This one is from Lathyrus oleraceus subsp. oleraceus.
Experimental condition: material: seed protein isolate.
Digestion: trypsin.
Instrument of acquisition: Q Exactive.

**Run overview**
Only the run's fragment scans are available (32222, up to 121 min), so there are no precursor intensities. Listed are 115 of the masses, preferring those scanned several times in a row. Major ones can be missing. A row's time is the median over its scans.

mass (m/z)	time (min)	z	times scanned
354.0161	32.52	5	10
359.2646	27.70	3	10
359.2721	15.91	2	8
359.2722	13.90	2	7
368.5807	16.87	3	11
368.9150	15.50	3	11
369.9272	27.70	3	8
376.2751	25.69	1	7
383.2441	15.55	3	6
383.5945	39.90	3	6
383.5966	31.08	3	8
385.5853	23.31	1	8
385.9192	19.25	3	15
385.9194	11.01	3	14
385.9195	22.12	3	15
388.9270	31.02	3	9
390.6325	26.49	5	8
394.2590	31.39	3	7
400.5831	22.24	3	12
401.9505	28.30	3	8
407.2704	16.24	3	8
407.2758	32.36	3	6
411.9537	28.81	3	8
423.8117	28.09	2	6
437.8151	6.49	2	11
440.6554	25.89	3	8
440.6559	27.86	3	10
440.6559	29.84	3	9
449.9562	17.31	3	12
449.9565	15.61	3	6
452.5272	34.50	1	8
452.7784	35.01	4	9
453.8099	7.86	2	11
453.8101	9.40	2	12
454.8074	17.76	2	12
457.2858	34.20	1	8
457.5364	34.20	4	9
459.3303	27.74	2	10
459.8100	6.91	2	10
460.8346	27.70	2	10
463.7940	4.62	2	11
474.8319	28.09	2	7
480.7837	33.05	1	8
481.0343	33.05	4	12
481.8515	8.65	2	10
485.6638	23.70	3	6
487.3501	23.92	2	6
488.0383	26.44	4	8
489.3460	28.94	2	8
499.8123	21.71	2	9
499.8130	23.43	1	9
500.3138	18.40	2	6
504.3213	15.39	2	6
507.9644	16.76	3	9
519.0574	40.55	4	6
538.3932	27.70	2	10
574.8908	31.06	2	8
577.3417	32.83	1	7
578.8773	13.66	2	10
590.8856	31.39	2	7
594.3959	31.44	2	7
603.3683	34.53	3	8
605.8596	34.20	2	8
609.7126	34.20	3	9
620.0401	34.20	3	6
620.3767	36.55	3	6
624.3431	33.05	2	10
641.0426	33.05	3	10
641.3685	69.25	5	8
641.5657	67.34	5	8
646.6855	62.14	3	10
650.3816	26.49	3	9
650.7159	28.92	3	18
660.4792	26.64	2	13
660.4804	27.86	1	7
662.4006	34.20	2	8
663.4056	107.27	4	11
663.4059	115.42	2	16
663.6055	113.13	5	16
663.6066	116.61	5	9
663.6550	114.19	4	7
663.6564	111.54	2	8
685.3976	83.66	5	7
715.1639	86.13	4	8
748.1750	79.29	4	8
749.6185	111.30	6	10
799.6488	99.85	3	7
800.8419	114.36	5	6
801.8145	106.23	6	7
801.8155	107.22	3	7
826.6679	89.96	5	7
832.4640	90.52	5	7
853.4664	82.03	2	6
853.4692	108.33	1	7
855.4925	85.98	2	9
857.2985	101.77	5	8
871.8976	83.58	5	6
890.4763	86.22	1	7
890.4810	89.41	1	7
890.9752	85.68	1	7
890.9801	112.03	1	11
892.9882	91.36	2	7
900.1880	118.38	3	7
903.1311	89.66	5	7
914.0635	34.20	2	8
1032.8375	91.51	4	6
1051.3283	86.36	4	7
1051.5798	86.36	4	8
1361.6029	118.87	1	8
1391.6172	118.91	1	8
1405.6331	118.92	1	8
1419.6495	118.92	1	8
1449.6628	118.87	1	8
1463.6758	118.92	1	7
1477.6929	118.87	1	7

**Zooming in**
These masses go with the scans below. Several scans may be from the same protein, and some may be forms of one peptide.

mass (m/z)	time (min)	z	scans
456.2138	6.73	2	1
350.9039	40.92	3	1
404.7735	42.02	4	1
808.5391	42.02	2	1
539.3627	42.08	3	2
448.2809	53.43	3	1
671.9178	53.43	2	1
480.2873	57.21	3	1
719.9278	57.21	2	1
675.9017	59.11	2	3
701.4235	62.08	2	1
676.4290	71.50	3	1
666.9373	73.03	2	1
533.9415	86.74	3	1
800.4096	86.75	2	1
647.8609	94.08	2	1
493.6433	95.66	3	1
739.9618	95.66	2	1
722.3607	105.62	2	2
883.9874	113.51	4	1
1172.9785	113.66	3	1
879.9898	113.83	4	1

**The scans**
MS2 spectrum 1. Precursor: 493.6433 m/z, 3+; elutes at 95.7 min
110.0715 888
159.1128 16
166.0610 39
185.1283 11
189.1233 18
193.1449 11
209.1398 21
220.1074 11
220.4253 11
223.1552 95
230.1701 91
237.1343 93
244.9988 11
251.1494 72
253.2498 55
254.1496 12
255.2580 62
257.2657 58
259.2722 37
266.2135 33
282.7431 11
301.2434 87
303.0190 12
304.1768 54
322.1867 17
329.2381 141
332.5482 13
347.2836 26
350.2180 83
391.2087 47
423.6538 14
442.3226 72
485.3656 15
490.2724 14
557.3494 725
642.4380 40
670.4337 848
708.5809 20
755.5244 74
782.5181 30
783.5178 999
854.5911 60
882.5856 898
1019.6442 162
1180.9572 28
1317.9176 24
Peak identities: 189.1233 [y2 +VA], 329.2381 [b1 +[TMT6plex]-V], 442.3226 [b2 +I], 557.3494 [b3 +D], 670.4337 [b4 +L], 783.5178 [b5 +I], 882.5856 [b6 +V], 1019.6442 [b7 +H], 301.2434 [a1], 642.4380 [a4], 755.5244 [a5], 854.5911 [a6], 185.1283 [internal-IA], 209.1398 [internal-VH-CO], 223.1552 [internal-HI-CO], 237.1343 [internal-VH], 251.1494 [internal-HI], 322.1867 [internal-HIA], 350.2180 [internal-IVH], 110.0715 [imm H], 230.1701 [whole tag]
Best match: [TMT6plex]-VIDLIVHIASVA
P(correct): 0.99
From: Glyceraldehyde-3-phosphate dehydrogenase (KIW84_052836, A0A9D4WR48)

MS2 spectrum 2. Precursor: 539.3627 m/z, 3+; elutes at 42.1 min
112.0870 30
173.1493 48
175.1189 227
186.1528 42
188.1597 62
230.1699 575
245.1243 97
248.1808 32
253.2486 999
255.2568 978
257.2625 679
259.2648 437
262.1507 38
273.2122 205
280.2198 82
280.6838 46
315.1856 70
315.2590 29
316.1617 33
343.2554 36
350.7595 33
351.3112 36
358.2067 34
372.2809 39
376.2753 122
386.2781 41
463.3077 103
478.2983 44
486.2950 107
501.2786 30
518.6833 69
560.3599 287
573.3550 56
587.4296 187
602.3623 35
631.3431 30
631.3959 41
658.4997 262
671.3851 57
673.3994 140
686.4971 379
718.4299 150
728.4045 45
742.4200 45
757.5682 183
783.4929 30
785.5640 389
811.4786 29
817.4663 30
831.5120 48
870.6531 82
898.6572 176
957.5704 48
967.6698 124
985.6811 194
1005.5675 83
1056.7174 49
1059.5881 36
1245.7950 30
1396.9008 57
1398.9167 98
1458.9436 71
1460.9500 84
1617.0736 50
Peak identities: 376.2753 [y1 +K[TMT6plex]], 463.3077 [y2 +S], 560.3599 [y3 +P], 280.6838 [y3++], 631.3959 [y4 +A], 718.4299 [y5 +S], 831.5120 [y6 +I], 587.4296 [b1 +[TMT6plex]-K[TMT6plex]], 686.4971 [b2 +V], 785.5640 [b3 +V], 898.6572 [b4 +I], 985.6811 [b5 +S], 1056.7174 [b6 +A], 967.6698 [b5-H2O], 658.4997 [a2], 757.5682 [a3], 870.6531 [a4], 230.1699 [whole tag]
Best match: [TMT6plex]-K[TMT6plex]VVISAPSK[TMT6plex]
P(correct): 0.99
From: Glyceraldehyde-3-phosphate dehydrogenase (KIW84_052836, A0A9D4WR48)

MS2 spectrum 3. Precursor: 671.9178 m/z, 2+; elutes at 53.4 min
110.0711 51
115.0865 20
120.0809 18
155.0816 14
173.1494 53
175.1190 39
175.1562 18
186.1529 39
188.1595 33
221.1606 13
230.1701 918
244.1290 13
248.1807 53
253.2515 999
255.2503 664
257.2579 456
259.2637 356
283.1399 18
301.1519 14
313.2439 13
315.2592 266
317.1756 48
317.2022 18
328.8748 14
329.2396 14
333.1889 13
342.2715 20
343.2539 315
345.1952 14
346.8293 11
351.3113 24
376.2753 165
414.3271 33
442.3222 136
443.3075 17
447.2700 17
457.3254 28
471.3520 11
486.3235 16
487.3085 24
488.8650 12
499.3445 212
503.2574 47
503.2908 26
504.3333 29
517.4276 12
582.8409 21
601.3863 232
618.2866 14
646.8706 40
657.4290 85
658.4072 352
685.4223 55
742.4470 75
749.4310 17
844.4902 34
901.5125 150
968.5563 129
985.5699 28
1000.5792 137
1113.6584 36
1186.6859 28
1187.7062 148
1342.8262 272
Peak identities: 376.2753 [y1 +K[TMT6plex]], 504.3333 [y2 +Q], 601.3863 [y3 +P], 658.4072 [y4 +G], 844.4902 [y5 +W], 901.5125 [y6 +G], 1000.5792 [y7 +V], 343.2539 [b1 +[TMT6plex]-I], 442.3222 [b2 +V], 499.3445 [b3 +G], 685.4223 [b4 +W], 742.4470 [b5 +G], 486.3235 [y2-H2O], 487.3085 [y2-NH3], 315.2592 [a1], 414.3271 [a2], 471.3520 [a3], 657.4290 [a4], 1342.8262 [parent], 283.1399 [internal-GPQ], 230.1701 [whole tag]
Best match: [TMT6plex]-IVGWGPQK[TMT6plex]
P(correct): 0.99
From: UDP-glycosyltransferase 83A1 (KIW84_036092, A0A9D4Y3Z8)

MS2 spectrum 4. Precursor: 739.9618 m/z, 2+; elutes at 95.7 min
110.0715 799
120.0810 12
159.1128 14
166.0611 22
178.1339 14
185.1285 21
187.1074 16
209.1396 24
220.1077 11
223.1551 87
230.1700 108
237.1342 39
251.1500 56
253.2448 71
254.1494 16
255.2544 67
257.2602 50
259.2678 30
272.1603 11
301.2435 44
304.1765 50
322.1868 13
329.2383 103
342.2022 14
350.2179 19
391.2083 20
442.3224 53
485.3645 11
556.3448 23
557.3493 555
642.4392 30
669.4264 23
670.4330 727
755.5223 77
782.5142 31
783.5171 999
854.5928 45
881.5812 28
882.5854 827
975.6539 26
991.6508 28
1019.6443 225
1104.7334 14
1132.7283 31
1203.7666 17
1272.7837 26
The same neutral mass as scan 1, at another charge and at about the same time. Shared peaks include that scan's b1, b2, b3, b4, b5, b6 and b7.
Peak identities: 329.2383 [b1 +[TMT6plex]-V], 442.3224 [b2 +I], 557.3493 [b3 +D], 670.4330 [b4 +L], 783.5171 [b5 +I], 882.5854 [b6 +V], 1019.6443 [b7 +H], 1132.7283 [b8 +I], 1203.7666 [b9 +A], 1272.7837 [b10-H2O], 301.2435 [a1], 642.4392 [a4], 755.5223 [a5], 854.5928 [a6], 991.6508 [a7], 1104.7334 [a8], 159.1128 [internal-SV-CO], 185.1285 [internal-IA], 187.1074 [internal-SV], 209.1396 [internal-VH-CO], 223.1551 [internal-HI-CO], 237.1342 [internal-VH], 251.1500 [internal-HI], 254.1494 [internal-IAS-H2O], 272.1603 [internal-IAS], 322.1868 [internal-HIA], 342.2022 [internal-IDL], 350.2179 [internal-IVH], 110.0715 [imm H], 230.1700 [whole tag]
Best match: [TMT6plex]-VIDLIVHIASVA
P(correct): 0.99
From: Glyceraldehyde-3-phosphate dehydrogenase (KIW84_052836, A0A9D4WR48)

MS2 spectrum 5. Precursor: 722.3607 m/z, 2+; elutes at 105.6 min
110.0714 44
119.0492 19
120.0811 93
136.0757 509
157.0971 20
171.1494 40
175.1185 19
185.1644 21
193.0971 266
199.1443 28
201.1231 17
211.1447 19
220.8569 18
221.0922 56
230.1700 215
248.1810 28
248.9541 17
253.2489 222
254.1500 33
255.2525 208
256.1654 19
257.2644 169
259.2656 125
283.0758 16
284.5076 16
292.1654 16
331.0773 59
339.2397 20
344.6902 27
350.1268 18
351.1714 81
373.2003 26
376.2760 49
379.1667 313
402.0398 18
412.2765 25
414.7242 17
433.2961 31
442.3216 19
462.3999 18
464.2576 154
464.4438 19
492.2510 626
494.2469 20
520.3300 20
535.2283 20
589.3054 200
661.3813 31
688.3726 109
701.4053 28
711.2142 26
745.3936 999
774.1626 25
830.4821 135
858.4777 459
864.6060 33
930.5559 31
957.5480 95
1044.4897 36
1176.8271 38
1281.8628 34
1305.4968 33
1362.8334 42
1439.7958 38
Peak identities: 331.0773 [y2 +YC[+45.9877]], 379.1667 [b1 +[+229.1629]-C[+45.9877]], 492.2510 [b2 +I], 589.3054 [b3 +P], 688.3726 [b4 +V], 745.3936 [b5 +G], 858.4777 [b6 +L], 957.5480 [b7 +V], 351.1714 [a1], 464.2576 [a2], 830.4821 [a6], 157.0971 [internal-VG], 171.1494 [internal-VV-CO], 193.0971 [internal-GY-CO], 199.1443 [internal-VV], 211.1447 [internal-IP], 221.0922 [internal-GY], 254.1500 [internal-PVG], 256.1654 [internal-VVG], 136.0757 [imm Y], 230.1700 [whole tag]
Best match: [+229.1629]-C[+45.9877]IPVGLVVGYC[+45.9877]
P(correct): 0.75
From: Albumin-1 A (P62926), if the peptide is right

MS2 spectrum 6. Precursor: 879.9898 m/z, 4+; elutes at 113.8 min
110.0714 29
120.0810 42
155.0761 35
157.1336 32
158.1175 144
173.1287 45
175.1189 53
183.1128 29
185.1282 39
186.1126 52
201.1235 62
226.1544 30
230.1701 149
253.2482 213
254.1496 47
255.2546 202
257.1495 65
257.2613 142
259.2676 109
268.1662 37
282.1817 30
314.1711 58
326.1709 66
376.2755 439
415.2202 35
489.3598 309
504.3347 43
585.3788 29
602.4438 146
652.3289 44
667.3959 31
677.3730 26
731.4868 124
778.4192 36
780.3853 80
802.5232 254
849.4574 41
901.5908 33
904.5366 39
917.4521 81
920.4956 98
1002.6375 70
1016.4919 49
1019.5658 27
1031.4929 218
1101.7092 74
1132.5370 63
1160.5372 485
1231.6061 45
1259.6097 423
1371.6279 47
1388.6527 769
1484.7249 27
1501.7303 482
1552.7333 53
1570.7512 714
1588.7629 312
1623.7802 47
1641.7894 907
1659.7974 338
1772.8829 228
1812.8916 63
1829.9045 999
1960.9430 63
Peak identities: 376.2755 [y1 +K[TMT6plex]], 489.3598 [y2 +L], 602.4438 [y3 +I], 731.4868 [y4 +E], 802.5232 [y5 +A], 901.5908 [y6 +V], 1002.6375 [y7 +T], 1101.7092 [y8 +V], 652.3289 [b3 +[TMT6plex]-YMQ], 780.3853 [b4 +Q], 917.4521 [b5 +H], 1031.4929 [b6 +N], 1160.5372 [b7 +E], 1259.6097 [b8 +V], 1388.6527 [b9 +E], 1501.7303 [b10 +L], 1588.7629 [b11 +S], 1659.7974 [b12 +A], 1772.8829 [b13 +L], 1829.9045 [b14 +G], 1960.9430 [b15 +M], 1016.4919 [b16++ +A], 1371.6279 [b9-NH3], 1570.7512 [b11-H2O], 1641.7894 [b12-H2O], 1812.8916 [b14-NH3], 1132.5370 [a7], 1231.6061 [a8], 157.1336 [internal-AL-CO], 173.1287 [internal-LS-CO], 183.1128 [internal-LS-H2O], 185.1282 [internal-AL], 201.1235 [internal-LS], 314.1711 [internal-AEI], 110.0714 [imm H], 230.1701 [whole tag]
Best match: [TMT6plex]-YMQQHNEVELSALGMAIATVVTVAEILK[TMT6plex]
P(correct): 0.99
From: DNA/RNA-binding protein Alba-like domain-containing protein (KIW84_077050, A0A9D5A237)

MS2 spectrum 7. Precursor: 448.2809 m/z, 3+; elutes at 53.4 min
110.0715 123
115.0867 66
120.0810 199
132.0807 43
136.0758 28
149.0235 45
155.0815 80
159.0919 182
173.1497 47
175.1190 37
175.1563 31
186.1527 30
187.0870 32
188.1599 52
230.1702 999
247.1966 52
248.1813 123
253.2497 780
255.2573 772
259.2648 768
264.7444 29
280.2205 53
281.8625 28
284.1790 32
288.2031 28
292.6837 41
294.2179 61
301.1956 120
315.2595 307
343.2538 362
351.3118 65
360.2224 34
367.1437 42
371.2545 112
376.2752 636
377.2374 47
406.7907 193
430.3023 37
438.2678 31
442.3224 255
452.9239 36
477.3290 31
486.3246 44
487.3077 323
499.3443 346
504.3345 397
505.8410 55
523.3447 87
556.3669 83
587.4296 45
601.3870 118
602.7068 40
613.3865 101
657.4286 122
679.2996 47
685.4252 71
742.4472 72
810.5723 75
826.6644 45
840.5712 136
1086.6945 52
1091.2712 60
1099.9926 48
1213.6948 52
The same neutral mass as scan 3, at another charge and at about the same time. The peaks in common include that scan's b1, b2, b3, b4, b5, y1, y2 and y3.
Peak identities: 376.2752 [y1 +K[TMT6plex]], 504.3345 [y2 +Q], 601.3870 [y3 +P], 301.1956 [y3++], 343.2538 [b1 +[TMT6plex]-I], 442.3224 [b2 +V], 499.3443 [b3 +G], 685.4252 [b4 +W], 742.4472 [b5 +G], 486.3246 [y2-H2O], 487.3077 [y2-NH3], 292.6837 [y3-NH3++], 315.2595 [a1], 657.4286 [a4], 159.0919 [imm W], 230.1702 [whole tag]
Best match: [TMT6plex]-IVGWGPQK[TMT6plex]
P(correct): 0.99
From: UDP-glycosyltransferase 83A1 (KIW84_036092, A0A9D4Y3Z8)

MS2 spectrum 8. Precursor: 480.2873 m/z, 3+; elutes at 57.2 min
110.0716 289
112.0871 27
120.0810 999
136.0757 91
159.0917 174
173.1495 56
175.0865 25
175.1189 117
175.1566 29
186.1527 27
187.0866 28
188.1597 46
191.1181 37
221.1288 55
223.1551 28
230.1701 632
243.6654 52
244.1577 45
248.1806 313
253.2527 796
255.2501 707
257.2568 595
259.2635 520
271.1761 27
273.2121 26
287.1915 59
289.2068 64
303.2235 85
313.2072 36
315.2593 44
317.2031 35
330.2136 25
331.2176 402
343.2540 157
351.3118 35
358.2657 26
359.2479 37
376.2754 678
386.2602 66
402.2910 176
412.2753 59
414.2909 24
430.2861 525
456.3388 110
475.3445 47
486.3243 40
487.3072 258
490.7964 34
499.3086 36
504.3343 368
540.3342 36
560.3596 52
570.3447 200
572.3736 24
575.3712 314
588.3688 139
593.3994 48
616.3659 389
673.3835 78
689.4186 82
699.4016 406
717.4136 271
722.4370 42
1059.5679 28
Peak identities: 376.2754 [y1 +K[TMT6plex]], 504.3343 [y2 +Q], 575.3712 [y3 +A], 722.4370 [y4 +F], 331.2176 [b1 +[TMT6plex]-T], 430.2861 [b2 +V], 616.3659 [b3 +W], 717.4136 [b4 +T], 358.2657 [y1-H2O], 359.2479 [y1-NH3], 486.3243 [y2-H2O], 487.3072 [y2-NH3], 244.1577 [y2-NH3++], 412.2753 [b2-H2O], 699.4016 [b4-H2O], 303.2235 [a1], 402.2910 [a2], 588.3688 [a3], 689.4186 [a4], 120.0810 [imm F], 159.0917 [imm W], 230.1701 [whole tag]
Best match: [TMT6plex]-TVWTFAQK[TMT6plex]
P(correct): 0.99
From: Lactoylglutathione lyase (KIW84_074612, A0A9D4ZYU4)

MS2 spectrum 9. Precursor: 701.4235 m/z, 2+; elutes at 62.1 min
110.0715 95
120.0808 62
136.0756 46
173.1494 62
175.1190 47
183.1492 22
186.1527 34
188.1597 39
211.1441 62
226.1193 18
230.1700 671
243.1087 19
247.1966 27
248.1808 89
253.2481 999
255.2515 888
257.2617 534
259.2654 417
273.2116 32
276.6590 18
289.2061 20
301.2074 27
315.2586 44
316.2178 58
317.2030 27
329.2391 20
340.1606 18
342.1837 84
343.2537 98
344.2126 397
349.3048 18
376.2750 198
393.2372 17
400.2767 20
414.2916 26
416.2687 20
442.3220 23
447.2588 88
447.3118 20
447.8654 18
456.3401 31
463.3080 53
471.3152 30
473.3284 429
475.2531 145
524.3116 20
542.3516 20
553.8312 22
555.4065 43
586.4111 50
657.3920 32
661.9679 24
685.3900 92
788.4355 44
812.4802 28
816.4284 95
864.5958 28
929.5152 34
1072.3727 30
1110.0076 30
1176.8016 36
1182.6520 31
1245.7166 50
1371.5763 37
Peak identities: 376.2750 [y1 +K[TMT6plex]], 473.3284 [y2 +P], 586.4111 [y3 +L], 344.2126 [b1 +[TMT6plex]-N], 475.2531 [b2 +M], 685.3900 [b4 +PL], 816.4284 [b5 +M], 929.5152 [b6 +L], 316.2178 [a1], 447.2588 [a2], 657.3920 [a4], 788.4355 [a5], 342.1837 [internal-MPL], 230.1700 [whole tag]
Best match: [TMT6plex]-NMPLMLPK[TMT6plex]
P(correct): 0.99
From: UDP-glycosyltransferase 83A1 (KIW84_036092, A0A9D4Y3Z8)

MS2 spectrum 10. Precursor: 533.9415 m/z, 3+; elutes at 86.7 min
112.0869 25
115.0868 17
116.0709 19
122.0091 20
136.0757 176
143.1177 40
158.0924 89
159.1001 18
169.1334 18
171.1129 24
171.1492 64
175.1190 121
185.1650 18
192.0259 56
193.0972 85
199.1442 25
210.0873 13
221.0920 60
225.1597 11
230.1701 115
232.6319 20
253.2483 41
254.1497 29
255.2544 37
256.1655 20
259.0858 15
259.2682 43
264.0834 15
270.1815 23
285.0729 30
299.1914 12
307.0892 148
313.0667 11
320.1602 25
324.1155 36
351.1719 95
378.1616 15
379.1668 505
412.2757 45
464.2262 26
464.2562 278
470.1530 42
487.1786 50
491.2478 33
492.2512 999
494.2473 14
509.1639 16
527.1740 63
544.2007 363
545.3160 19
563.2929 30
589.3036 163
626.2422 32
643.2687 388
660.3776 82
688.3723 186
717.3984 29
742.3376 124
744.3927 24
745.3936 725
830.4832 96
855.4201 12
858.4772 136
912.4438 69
Peak identities: 175.1190 [y1 +R], 324.1155 [y2 +C[+45.9877]], 487.1786 [y3 +Y], 544.2007 [y4 +G], 643.2687 [y5 +V], 742.3376 [y6 +V], 855.4201 [y7 +L], 912.4438 [y8 +G], 379.1668 [b1 +[+229.1629]-C[+45.9877]], 492.2512 [b2 +I], 589.3036 [b3 +P], 688.3723 [b4 +V], 745.3936 [b5 +G], 858.4772 [b6 +L], 158.0924 [y1-NH3], 307.0892 [y2-NH3], 470.1530 [y3-NH3], 527.1740 [y4-NH3], 626.2422 [y5-NH3], 351.1719 [a1], 464.2562 [a2], 660.3776 [a4], 717.3984 [a5], 830.4832 [a6], 143.1177 [internal-GL-CO], 171.1129 [internal-GL], 171.1492 [internal-VV-CO], 193.0972 [internal-GY-CO], 199.1442 [internal-VV], 221.0920 [internal-GY], 254.1497 [internal-PVG], 256.1655 [internal-VVG], 270.1815 [internal-VGL], 285.0729 [internal-YC[+45.9877]-CO], 313.0667 [internal-YC[+45.9877]], 320.1602 [internal-VGY], 112.0869 [imm R-NH3], 136.0757 [imm Y], 230.1701 [whole tag]
Best match: [+229.1629]-C[+45.9877]IPVGLVVGYC[+45.9877]R
P(correct): 0.90
From: Albumin-1 A (P62926)

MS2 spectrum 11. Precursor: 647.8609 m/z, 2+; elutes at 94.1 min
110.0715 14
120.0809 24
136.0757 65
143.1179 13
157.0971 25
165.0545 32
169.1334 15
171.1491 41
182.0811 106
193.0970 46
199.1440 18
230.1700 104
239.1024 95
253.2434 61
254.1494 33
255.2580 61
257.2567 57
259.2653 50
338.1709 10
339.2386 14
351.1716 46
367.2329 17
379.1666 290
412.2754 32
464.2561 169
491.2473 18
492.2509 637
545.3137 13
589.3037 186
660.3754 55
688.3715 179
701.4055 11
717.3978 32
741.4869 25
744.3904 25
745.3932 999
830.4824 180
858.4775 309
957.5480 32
Relative to scan 10, this peptide measures about 305.10 Da lighter. Recurring here: that scan's b1, b2, b3, b4, b5 and b6. Moved by the same mass: scan 10's y3 to 182.0811 (y1 here), y4 to 239.1024 (y2 here), y5 to 338.1709 (y3 here).
Peak identities: 182.0811 [y1 +Y], 239.1024 [y2 +G], 338.1709 [y3 +V], 379.1666 [b1 +[+229.1629]-C[+45.9877]], 492.2509 [b2 +I], 589.3037 [b3 +P], 688.3715 [b4 +V], 745.3932 [b5 +G], 858.4775 [b6 +L], 957.5480 [b7 +V], 351.1716 [a1], 464.2561 [a2], 660.3754 [a4], 717.3978 [a5], 830.4824 [a6], 157.0971 [internal-VG], 171.1491 [internal-VV-CO], 199.1440 [internal-VV], 254.1494 [internal-PVG], 367.2329 [internal-IPVG], 136.0757 [imm Y], 230.1700 [whole tag]
Best match: [+229.1629]-C[+45.9877]IPVGLVVGY
P(correct): 0.90
From: Albumin-1 A (P62926)

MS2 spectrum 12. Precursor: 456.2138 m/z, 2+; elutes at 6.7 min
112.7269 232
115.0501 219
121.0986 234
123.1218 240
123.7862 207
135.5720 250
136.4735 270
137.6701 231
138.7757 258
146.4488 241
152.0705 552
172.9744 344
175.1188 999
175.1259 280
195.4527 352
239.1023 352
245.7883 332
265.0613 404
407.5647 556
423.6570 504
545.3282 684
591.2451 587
Peak identities: nothing assigned
Best match: no reliable match

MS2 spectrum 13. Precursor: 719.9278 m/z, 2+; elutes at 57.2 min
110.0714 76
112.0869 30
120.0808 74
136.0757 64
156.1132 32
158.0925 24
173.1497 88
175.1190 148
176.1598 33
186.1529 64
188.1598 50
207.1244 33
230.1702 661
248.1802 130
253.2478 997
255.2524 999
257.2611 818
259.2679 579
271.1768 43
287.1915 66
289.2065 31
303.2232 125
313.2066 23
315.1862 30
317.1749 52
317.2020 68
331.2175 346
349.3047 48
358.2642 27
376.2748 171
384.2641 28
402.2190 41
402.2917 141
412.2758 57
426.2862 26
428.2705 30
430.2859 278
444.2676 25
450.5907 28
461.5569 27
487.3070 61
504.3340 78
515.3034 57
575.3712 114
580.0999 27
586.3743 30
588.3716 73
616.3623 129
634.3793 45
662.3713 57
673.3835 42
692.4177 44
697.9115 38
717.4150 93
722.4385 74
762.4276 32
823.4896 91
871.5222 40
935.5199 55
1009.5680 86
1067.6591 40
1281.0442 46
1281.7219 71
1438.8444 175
Same neutral mass as scan 8, at another charge and at about the same time. Recurring here: scan 8's b1, b2, b3, b4, y1, y2, y3 and y4.
Peak identities: 376.2748 [y1 +K[TMT6plex]], 504.3340 [y2 +Q], 575.3712 [y3 +A], 722.4385 [y4 +F], 823.4896 [y5 +T], 1009.5680 [y6 +W], 331.2175 [b1 +[TMT6plex]-T], 430.2859 [b2 +V], 616.3623 [b3 +W], 717.4150 [b4 +T], 935.5199 [b6 +FA], 358.2642 [y1-H2O], 487.3070 [y2-NH3], 412.2758 [b2-H2O], 303.2232 [a1], 402.2917 [a2], 588.3716 [a3], 1438.8444 [parent], 120.0808 [imm F], 230.1702 [whole tag]
Best match: [TMT6plex]-TVWTFAQK[TMT6plex]
P(correct): 0.99
From: Lactoylglutathione lyase (KIW84_074612, A0A9D4ZYU4)

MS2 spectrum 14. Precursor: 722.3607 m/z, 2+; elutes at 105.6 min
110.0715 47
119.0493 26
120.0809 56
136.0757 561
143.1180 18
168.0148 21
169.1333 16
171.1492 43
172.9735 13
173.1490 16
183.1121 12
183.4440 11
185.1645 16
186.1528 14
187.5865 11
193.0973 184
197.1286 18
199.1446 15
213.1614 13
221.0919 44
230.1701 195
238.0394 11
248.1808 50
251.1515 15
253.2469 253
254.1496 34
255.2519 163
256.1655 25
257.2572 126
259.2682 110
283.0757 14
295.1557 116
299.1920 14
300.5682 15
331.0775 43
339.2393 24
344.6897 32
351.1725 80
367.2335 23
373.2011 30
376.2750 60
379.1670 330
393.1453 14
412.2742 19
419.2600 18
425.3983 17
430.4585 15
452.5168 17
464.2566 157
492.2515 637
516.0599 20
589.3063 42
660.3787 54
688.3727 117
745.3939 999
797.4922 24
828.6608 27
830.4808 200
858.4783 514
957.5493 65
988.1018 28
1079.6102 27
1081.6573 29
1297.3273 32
Against scan 11, this peptide measures about 149.00 Da heavier. The peaks in common include scan 11's b1, b2, b3, b4, b5, b6 and b7. Shifted by that mass: that scan's y1 to 331.0775 (y2 here).
Peak identities: 168.0148 [y1 +C[+45.9877]], 331.0775 [y2 +Y], 379.1670 [b1 +[+229.1629]-C[+45.9877]], 492.2515 [b2 +I], 589.3063 [b3 +P], 688.3727 [b4 +V], 745.3939 [b5 +G], 858.4783 [b6 +L], 957.5493 [b7 +V], 351.1725 [a1], 464.2566 [a2], 660.3787 [a4], 830.4808 [a6], 169.1333 [internal-PV-CO], 171.1492 [internal-VV-CO], 185.1645 [internal-LV-CO], 193.0973 [internal-GY-CO], 197.1286 [internal-PV], 199.1446 [internal-VV], 213.1614 [internal-LV], 221.0919 [internal-GY], 254.1496 [internal-PVG], 256.1655 [internal-VVG], 367.2335 [internal-IPVG], 136.0757 [imm Y], 230.1701 [whole tag]
Best match: [+229.1629]-C[+45.9877]IPVGLVVGYC[+45.9877]
P(correct): 0.90
From: Albumin-1 A (P62926)

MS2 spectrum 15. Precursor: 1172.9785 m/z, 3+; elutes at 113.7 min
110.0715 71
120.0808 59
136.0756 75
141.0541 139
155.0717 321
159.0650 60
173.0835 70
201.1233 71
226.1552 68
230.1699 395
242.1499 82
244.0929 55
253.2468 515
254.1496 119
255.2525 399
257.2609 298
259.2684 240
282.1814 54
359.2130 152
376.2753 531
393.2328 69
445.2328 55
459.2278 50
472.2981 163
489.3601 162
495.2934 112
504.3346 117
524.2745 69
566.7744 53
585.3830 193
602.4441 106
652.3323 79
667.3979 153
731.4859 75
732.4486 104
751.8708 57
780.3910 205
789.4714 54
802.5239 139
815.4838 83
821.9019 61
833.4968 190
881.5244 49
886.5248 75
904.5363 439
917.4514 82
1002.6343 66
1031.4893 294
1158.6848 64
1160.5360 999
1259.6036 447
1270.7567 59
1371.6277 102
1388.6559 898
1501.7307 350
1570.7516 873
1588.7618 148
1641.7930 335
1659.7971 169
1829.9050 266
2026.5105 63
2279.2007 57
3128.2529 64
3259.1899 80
Same neutral mass as scan 6, at another charge and at about the same time. Recurring here: that scan's b12, b14, y1, y2, y3, y4, y5 and y7.
Peak identities: 376.2753 [y1 +K[TMT6plex]], 489.3601 [y2 +L], 602.4441 [y3 +I], 731.4859 [y4 +E], 802.5239 [y5 +A], 1002.6343 [y7 +TV], 393.2328 [b1 +[TMT6plex]-Y], 524.2745 [b2 +M], 652.3323 [b3 +Q], 780.3910 [b4 +Q], 917.4514 [b5 +H], 459.2278 [b5++], 1031.4893 [b6 +N], 1160.5360 [b7 +E], 1259.6036 [b8 +V], 1388.6559 [b9 +E], 1501.7307 [b10 +L], 1588.7618 [b11 +S], 1659.7971 [b12 +A], 1829.9050 [b14 +LG], 1371.6277 [b9-NH3], 1570.7516 [b11-H2O], 1641.7930 [b12-H2O], 201.1233 [internal-LS], 242.1499 [internal-ALG], 244.0929 [internal-NE], 110.0715 [imm H], 136.0756 [imm Y], 230.1699 [whole tag]
Best match: [TMT6plex]-YMQQHNEVELSALGMAIATVVTVAEILK[TMT6plex]
P(correct): 0.99
From: DNA/RNA-binding protein Alba-like domain-containing protein (KIW84_077050, A0A9D5A237)

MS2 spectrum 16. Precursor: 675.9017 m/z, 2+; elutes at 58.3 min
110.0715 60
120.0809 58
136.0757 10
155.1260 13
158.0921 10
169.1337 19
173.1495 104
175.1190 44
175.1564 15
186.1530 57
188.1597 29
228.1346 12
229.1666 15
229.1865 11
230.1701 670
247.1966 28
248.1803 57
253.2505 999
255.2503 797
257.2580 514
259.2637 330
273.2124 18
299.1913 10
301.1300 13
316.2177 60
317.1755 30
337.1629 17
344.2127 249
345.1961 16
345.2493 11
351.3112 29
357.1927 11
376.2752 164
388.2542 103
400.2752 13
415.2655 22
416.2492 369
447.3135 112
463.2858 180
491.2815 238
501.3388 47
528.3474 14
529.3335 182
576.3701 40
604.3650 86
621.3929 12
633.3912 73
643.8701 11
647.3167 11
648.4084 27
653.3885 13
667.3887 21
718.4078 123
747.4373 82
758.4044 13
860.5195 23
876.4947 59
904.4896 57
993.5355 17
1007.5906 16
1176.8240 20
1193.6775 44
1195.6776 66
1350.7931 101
Peak identities: 376.2752 [y1 +K[TMT6plex]], 447.3135 [y2 +A], 633.3912 [y3 +W], 747.4373 [y4 +N], 860.5195 [y5 +I], 1007.5906 [y6 +F], 344.2127 [b1 +[TMT6plex]-N], 491.2815 [b2 +F], 604.3650 [b3 +I], 718.4078 [b4 +N], 904.4896 [b5 +W], 316.2177 [a1], 463.2858 [a2], 576.3701 [a3], 876.4947 [a5], 667.3887 [parent-NH3++], 1350.7931 [parent], 120.0809 [imm F], 230.1701 [whole tag]
Best match: [TMT6plex]-NFINWAK[TMT6plex]
P(correct): 0.99
From: UDP-glycosyltransferase 83A1 (KIW84_036092, A0A9D4Y3Z8)

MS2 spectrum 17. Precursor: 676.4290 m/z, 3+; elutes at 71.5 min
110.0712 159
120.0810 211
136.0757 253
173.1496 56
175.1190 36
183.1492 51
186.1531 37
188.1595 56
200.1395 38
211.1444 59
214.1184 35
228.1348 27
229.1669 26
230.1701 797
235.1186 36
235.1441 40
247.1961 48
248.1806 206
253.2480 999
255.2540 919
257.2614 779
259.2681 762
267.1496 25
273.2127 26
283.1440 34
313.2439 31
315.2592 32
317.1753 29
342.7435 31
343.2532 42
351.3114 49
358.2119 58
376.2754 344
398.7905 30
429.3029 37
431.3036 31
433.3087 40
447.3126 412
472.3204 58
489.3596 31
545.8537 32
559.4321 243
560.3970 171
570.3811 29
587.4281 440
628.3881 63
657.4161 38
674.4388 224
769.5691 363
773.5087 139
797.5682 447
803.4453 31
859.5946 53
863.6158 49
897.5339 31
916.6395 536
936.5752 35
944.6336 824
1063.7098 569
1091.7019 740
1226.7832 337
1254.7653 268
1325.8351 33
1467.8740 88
Peak identities: 376.2754 [y1 +K[TMT6plex]], 447.3126 [y2 +A], 560.3970 [y3 +L], 674.4388 [y4 +N], 773.5087 [y5 +V], 936.5752 [y6 +Y], 587.4281 [b1 +[TMT6plex]-K[TMT6plex]], 342.7435 [b2++ +P], 797.5682 [b3 +L], 944.6336 [b4 +F], 1091.7019 [b5 +F], 1254.7653 [b6 +Y], 1467.8740 [b8 +VN], 429.3029 [y2-H2O], 657.4161 [y4-NH3], 559.4321 [a1], 769.5691 [a3], 916.6395 [a4], 1063.7098 [a5], 183.1492 [internal-PL-CO], 200.1395 [internal-NL-CO], 211.1444 [internal-PL], 214.1184 [internal-VN], 228.1348 [internal-NL], 358.2119 [internal-PLF], 120.0810 [imm F], 136.0757 [imm Y], 230.1701 [whole tag]
Best match: [TMT6plex]-K[TMT6plex]PLFFYVNLAK[TMT6plex]
P(correct): 0.99
From: DNA/RNA-binding protein Alba-like domain-containing protein (KIW84_077050, A0A9D5A237)

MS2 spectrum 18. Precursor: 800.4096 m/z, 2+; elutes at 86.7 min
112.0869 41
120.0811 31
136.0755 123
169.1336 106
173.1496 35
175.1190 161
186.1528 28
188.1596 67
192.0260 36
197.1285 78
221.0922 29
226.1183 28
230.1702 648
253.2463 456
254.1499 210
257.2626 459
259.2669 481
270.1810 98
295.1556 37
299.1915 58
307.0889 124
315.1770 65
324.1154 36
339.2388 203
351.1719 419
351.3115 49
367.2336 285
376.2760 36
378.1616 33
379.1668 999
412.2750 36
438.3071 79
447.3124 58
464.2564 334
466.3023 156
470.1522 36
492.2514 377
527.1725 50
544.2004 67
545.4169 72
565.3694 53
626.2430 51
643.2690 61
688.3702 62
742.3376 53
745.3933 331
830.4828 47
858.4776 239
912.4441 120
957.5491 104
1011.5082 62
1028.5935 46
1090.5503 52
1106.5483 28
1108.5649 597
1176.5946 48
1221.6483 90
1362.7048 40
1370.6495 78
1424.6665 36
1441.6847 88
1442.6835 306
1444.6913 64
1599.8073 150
The same neutral mass as scan 10, in a different charge state and at about the same time. The peaks in common include scan 10's b5, b6, y1, y2, y4, y5, y6 and y8.
Peak identities: 175.1190 [y1 +R], 324.1154 [y2 +C[+45.9877]], 544.2004 [y4 +GY], 643.2690 [y5 +V], 742.3376 [y6 +V], 912.4441 [y8 +GL], 1011.5082 [y9 +V], 1108.5649 [y10 +P], 1221.6483 [y11 +I], 379.1668 [b1 +[+229.1629]-C[+45.9877]], 492.2514 [b2 +I], 688.3702 [b4 +PV], 745.3933 [b5 +G], 858.4776 [b6 +L], 957.5491 [b7 +V], 307.0889 [y2-NH3], 470.1522 [y3-NH3], 527.1725 [y4-NH3], 626.2430 [y5-NH3], 351.1719 [a1], 464.2564 [a2], 830.4828 [a6], 1599.8073 [parent], 169.1336 [internal-PV-CO], 197.1285 [internal-PV], 221.0922 [internal-GY], 254.1499 [internal-PVG], 270.1810 [internal-VGL], 367.2336 [internal-IPVG], 466.3023 [internal-PVGLV], 565.3694 [internal-PVGLVV], 112.0869 [imm R-NH3], 136.0755 [imm Y], 230.1702 [whole tag]
Best match: [+229.1629]-C[+45.9877]IPVGLVVGYC[+45.9877]R
P(correct): 0.90
From: Albumin-1 A (P62926)

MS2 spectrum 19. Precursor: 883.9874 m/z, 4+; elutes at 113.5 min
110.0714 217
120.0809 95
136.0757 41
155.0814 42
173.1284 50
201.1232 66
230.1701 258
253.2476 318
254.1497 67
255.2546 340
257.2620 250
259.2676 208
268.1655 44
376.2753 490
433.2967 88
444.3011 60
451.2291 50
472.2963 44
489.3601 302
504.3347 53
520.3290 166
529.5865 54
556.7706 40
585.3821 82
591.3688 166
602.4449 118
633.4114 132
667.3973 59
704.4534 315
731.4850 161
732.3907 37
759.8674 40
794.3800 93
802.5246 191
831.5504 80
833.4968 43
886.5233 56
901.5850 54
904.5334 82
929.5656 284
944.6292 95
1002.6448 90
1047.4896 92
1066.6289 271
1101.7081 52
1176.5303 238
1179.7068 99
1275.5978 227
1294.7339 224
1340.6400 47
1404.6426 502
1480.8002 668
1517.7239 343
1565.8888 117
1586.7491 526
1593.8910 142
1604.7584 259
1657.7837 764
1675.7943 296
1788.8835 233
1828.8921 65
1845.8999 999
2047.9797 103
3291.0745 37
Against scan 6, the neutral mass is about 15.99 Da heavier. Shared peaks include that scan's y1, y2, y3, y4, y5, y6, y7 and y8. Shifted by that mass: scan 6's b6 to 1047.4896, b7 to 1176.5303, b8 to 1275.5978, b9 to 1404.6426, b10 to 1517.7239.
Peak identities: 376.2753 [y1 +K[TMT6plex]], 489.3601 [y2 +L], 602.4449 [y3 +I], 731.4850 [y4 +E], 802.5246 [y5 +A], 901.5850 [y6 +V], 1002.6448 [y7 +T], 1101.7081 [y8 +V], 929.5656 [y16++], 1047.4896 [b6], 1176.5303 [b7 +E], 1275.5978 [b8 +V], 1404.6426 [b9 +E], 1517.7239 [b10 +L], 1604.7584 [b11 +S], 1675.7943 [b12 +A], 1788.8835 [b13 +L], 1845.8999 [b14 +G], 2047.9797 [b16 +MA], 732.3907 [b4-CH4SO], 1340.6400 [b9-CH4SO], 1586.7491 [b11-H2O], 1657.7837 [b12-H2O], 173.1284 [internal-LS-CO], 201.1232 [internal-LS], 110.0714 [imm H], 136.0757 [imm Y], 230.1701 [whole tag]
Best match: [TMT6plex]-YM[Oxidation]QQHNEVELSALGMAIATVVTVAEILK[TMT6plex]
P(correct): 0.99
From: DNA/RNA-binding protein Alba-like domain-containing protein (KIW84_077050, A0A9D5A237)

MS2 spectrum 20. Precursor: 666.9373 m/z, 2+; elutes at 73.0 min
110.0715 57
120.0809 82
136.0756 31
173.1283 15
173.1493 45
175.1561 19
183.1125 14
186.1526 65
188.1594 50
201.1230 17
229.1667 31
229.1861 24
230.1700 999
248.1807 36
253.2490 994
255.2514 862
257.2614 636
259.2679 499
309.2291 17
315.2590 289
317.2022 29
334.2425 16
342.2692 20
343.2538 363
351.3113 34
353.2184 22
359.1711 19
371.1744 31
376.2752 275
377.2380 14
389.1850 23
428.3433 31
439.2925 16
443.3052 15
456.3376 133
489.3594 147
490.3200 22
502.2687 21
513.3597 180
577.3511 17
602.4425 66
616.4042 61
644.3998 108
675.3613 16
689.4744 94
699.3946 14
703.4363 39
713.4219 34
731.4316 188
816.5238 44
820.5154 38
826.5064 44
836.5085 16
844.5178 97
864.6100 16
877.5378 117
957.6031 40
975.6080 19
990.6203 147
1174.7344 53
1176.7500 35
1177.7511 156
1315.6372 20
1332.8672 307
Peak identities: 376.2752 [y1 +K[TMT6plex]], 489.3594 [y2 +L], 602.4425 [y3 +L], 689.4744 [y4 +S], 820.5154 [y5 +M], 877.5378 [y6 +G], 990.6203 [y7 +L], 343.2538 [b1 +[TMT6plex]-I], 456.3376 [b2 +L], 513.3597 [b3 +G], 644.3998 [b4 +M], 731.4316 [b5 +S], 844.5178 [b6 +L], 957.6031 [b7 +L], 713.4219 [b5-H2O], 826.5064 [b6-H2O], 315.2590 [a1], 428.3433 [a2], 616.4042 [a4], 703.4363 [a5], 816.5238 [a6], 1332.8672 [parent], 389.1850 [internal-LGMS], 230.1700 [whole tag]
Best match: [TMT6plex]-ILGMSLLK[TMT6plex]
P(correct): 0.99
From: Lactoylglutathione lyase (KIW84_074612, A0A9D4ZYU4)

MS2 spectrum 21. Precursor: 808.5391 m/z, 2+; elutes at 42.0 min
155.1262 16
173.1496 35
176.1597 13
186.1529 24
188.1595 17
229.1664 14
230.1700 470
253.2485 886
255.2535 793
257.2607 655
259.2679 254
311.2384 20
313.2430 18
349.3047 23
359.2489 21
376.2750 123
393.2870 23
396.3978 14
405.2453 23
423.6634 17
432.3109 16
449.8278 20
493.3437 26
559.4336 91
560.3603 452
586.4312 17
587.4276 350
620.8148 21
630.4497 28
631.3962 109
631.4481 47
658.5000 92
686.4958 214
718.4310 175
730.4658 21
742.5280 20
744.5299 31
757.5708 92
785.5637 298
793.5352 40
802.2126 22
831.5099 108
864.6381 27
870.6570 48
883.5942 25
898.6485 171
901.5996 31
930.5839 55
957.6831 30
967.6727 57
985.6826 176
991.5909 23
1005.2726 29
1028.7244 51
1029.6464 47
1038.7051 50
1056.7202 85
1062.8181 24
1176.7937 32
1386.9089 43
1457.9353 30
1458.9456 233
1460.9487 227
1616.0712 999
The same neutral mass as scan 2, in a different charge state and at about the same time. Shared peaks include scan 2's b4, b5, b6, y1, y3, y4, y5 and y6.
Peak identities: 376.2750 [y1 +K[TMT6plex]], 560.3603 [y3 +PS], 631.3962 [y4 +A], 718.4310 [y5 +S], 831.5099 [y6 +I], 930.5839 [y7 +V], 1029.6464 [y8 +V], 587.4276 [b1 +[TMT6plex]-K[TMT6plex]], 686.4958 [b2 +V], 785.5637 [b3 +V], 898.6485 [b4 +I], 449.8278 [b4++], 985.6826 [b5 +S], 493.3437 [b5++], 1056.7202 [b6 +A], 359.2489 [y1-NH3], 967.6727 [b5-H2O], 1038.7051 [b6-H2O], 559.4336 [a1], 658.5000 [a2], 757.5708 [a3], 870.6570 [a4], 957.6831 [a5], 1028.7244 [a6], 1616.0712 [parent], 230.1700 [whole tag]
Best match: [TMT6plex]-K[TMT6plex]VVISAPSK[TMT6plex]
P(correct): 0.99
From: Glyceraldehyde-3-phosphate dehydrogenase (KIW84_052836, A0A9D4WR48)

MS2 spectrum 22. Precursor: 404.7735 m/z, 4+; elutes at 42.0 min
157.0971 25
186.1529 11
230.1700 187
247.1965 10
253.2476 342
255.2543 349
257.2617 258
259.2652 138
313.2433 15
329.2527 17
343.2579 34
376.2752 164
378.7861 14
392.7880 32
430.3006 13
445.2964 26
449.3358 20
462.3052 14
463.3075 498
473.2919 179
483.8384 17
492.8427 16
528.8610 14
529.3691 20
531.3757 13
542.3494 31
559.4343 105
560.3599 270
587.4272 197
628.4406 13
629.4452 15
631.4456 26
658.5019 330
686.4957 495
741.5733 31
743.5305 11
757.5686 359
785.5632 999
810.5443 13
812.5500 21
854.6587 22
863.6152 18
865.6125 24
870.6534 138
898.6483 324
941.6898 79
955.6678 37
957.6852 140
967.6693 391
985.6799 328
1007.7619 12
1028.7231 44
The same neutral mass as scan 21, at another charge and at about the same time. The peaks in common include that scan's b1, b2, b3, b4, b5, y1 and y3.
Peak identities: 376.2752 [y1 +K[TMT6plex]], 463.3075 [y2 +S], 560.3599 [y3 +P], 587.4272 [b1 +[TMT6plex]-K[TMT6plex]], 686.4957 [b2 +V], 785.5632 [b3 +V], 898.6483 [b4 +I], 985.6799 [b5 +S], 528.8610 [b6++ +A], 445.2964 [y2-H2O], 542.3494 [y3-H2O], 967.6693 [b5-H2O], 559.4343 [a1], 658.5019 [a2], 757.5686 [a3], 870.6534 [a4], 957.6852 [a5], 230.1700 [whole tag]
Best match: [TMT6plex]-K[TMT6plex]VVISAPSK[TMT6plex]
P(correct): 0.99
From: Glyceraldehyde-3-phosphate dehydrogenase (KIW84_052836, A0A9D4WR48)

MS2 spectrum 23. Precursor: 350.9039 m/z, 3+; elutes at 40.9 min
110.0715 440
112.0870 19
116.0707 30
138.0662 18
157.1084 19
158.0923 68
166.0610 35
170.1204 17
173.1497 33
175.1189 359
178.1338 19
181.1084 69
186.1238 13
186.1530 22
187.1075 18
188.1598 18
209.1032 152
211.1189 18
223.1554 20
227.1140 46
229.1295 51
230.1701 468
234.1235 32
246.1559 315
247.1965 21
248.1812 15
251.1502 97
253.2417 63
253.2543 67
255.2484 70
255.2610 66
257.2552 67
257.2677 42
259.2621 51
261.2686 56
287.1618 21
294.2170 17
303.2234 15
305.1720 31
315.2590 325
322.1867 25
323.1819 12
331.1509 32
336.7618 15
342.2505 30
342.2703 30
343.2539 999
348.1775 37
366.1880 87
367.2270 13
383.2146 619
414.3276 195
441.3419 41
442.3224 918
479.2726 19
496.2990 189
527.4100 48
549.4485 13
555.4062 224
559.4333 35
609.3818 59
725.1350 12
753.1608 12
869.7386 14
Peak identities: 175.1189 [y1 +R], 246.1559 [y2 +A], 383.2146 [y3 +H], 496.2990 [y4 +L], 609.3818 [y5 +L], 343.2539 [b1 +[TMT6plex]-L], 442.3224 [b2 +V], 555.4062 [b3 +L], 157.1084 [y1-H2O], 158.0923 [y1-NH3], 229.1295 [y2-NH3], 366.1880 [y3-NH3], 479.2726 [y4-NH3], 315.2590 [a1], 414.3276 [a2], 527.4100 [a3], 181.1084 [internal-HA-CO], 209.1032 [internal-HA], 223.1554 [internal-LH-CO], 251.1502 [internal-LH], 322.1867 [internal-LHA], 110.0715 [imm H], 112.0870 [imm R-NH3], 230.1701 [whole tag]
Best match: [TMT6plex]-LVLLHAR
P(correct): 0.99
From: UspA domain-containing protein (KIW84_064518, A0A9D4WBX2)

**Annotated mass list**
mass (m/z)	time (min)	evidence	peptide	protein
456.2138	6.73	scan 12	not assigned	-
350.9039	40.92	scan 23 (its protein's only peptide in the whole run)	[TMT6plex]-LVLLHAR	UspA domain-containing protein (A0A9D4WBX2) (rests on one peptide)
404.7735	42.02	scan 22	[TMT6plex]-K[TMT6plex]VVISAPSK[TMT6plex]	Glyceraldehyde-3-phosphate dehydrogenase (A0A9D4WR48)
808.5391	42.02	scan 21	[TMT6plex]-K[TMT6plex]VVISAPSK[TMT6plex]	Glyceraldehyde-3-phosphate dehydrogenase (A0A9D4WR48)
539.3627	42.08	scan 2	[TMT6plex]-K[TMT6plex]VVISAPSK[TMT6plex]	Glyceraldehyde-3-phosphate dehydrogenase (A0A9D4WR48)
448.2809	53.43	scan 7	[TMT6plex]-IVGWGPQK[TMT6plex]	UDP-glycosyltransferase 83A1 (A0A9D4Y3Z8)
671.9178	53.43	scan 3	[TMT6plex]-IVGWGPQK[TMT6plex]	UDP-glycosyltransferase 83A1 (A0A9D4Y3Z8)
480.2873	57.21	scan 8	[TMT6plex]-TVWTFAQK[TMT6plex]	Lactoylglutathione lyase (A0A9D4ZYU4)
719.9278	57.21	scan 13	[TMT6plex]-TVWTFAQK[TMT6plex]	Lactoylglutathione lyase (A0A9D4ZYU4)
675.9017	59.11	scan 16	[TMT6plex]-NFINWAK[TMT6plex]	UDP-glycosyltransferase 83A1 (A0A9D4Y3Z8)
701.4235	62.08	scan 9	[TMT6plex]-NMPLMLPK[TMT6plex]	UDP-glycosyltransferase 83A1 (A0A9D4Y3Z8)
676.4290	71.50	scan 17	[TMT6plex]-K[TMT6plex]PLFFYVNLAK[TMT6plex]	DNA/RNA-binding protein Alba-like domain-containing protein (A0A9D5A237)
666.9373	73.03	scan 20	[TMT6plex]-ILGMSLLK[TMT6plex]	Lactoylglutathione lyase (A0A9D4ZYU4)
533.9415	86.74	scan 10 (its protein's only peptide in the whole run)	[+229.1629]-C[+45.9877]IPVGLVVGYC[+45.9877]R	Albumin-1 A (P62926) (rests on one peptide)
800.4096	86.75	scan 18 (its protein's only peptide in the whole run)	[+229.1629]-C[+45.9877]IPVGLVVGYC[+45.9877]R	Albumin-1 A (P62926) (rests on one peptide)
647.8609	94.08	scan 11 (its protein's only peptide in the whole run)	[+229.1629]-C[+45.9877]IPVGLVVGY	Albumin-1 A (P62926) (rests on one peptide)
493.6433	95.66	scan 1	[TMT6plex]-VIDLIVHIASVA	Glyceraldehyde-3-phosphate dehydrogenase (A0A9D4WR48)
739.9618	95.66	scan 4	[TMT6plex]-VIDLIVHIASVA	Glyceraldehyde-3-phosphate dehydrogenase (A0A9D4WR48)
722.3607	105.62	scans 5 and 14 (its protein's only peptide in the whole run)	[+229.1629]-C[+45.9877]IPVGLVVGYC[+45.9877]	Albumin-1 A (P62926) (rests on one peptide)
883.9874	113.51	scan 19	[TMT6plex]-YM[Oxidation]QQHNEVELSALGMAIATVVTVAEILK[TMT6plex]	DNA/RNA-binding protein Alba-like domain-containing protein (A0A9D5A237)
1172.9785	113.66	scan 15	[TMT6plex]-YMQQHNEVELSALGMAIATVVTVAEILK[TMT6plex]	DNA/RNA-binding protein Alba-like domain-containing protein (A0A9D5A237)
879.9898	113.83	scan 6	[TMT6plex]-YMQQHNEVELSALGMAIATVVTVAEILK[TMT6plex]	DNA/RNA-binding protein Alba-like domain-containing protein (A0A9D5A237)

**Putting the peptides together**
- Scans 1, 2, 4, 21 and 22: 2 peptides of Glyceraldehyde-3-phosphate dehydrogenase (KIW84_052836, A0A9D4WR48). These scans cover residues 123-131 and 329-340 of its 340 residues.
- Scans 3, 7, 9 and 16: 3 peptides of UDP-glycosyltransferase 83A1 (KIW84_036092, A0A9D4Y3Z8). These scans cover residues 93-100, 326-333 and 442-448 of its 448 residues.
- Scans 6, 15, 17 and 19: 2 peptides of DNA/RNA-binding protein Alba-like domain-containing protein (KIW84_077050, A0A9D5A237). These scans cover residues 29-39 and 41-68 of its 133 residues.
- Scans 8, 13 and 20: 2 peptides of Lactoylglutathione lyase (KIW84_074612, A0A9D4ZYU4). These scans cover residues 131-138 and 168-175 of its 269 residues.
- Scans 10, 11, 14 and 18: 3 peptides of Albumin-1 A (P62926). These scans cover residues 48-59 of its 130 residues. Scan 5 may belong here too.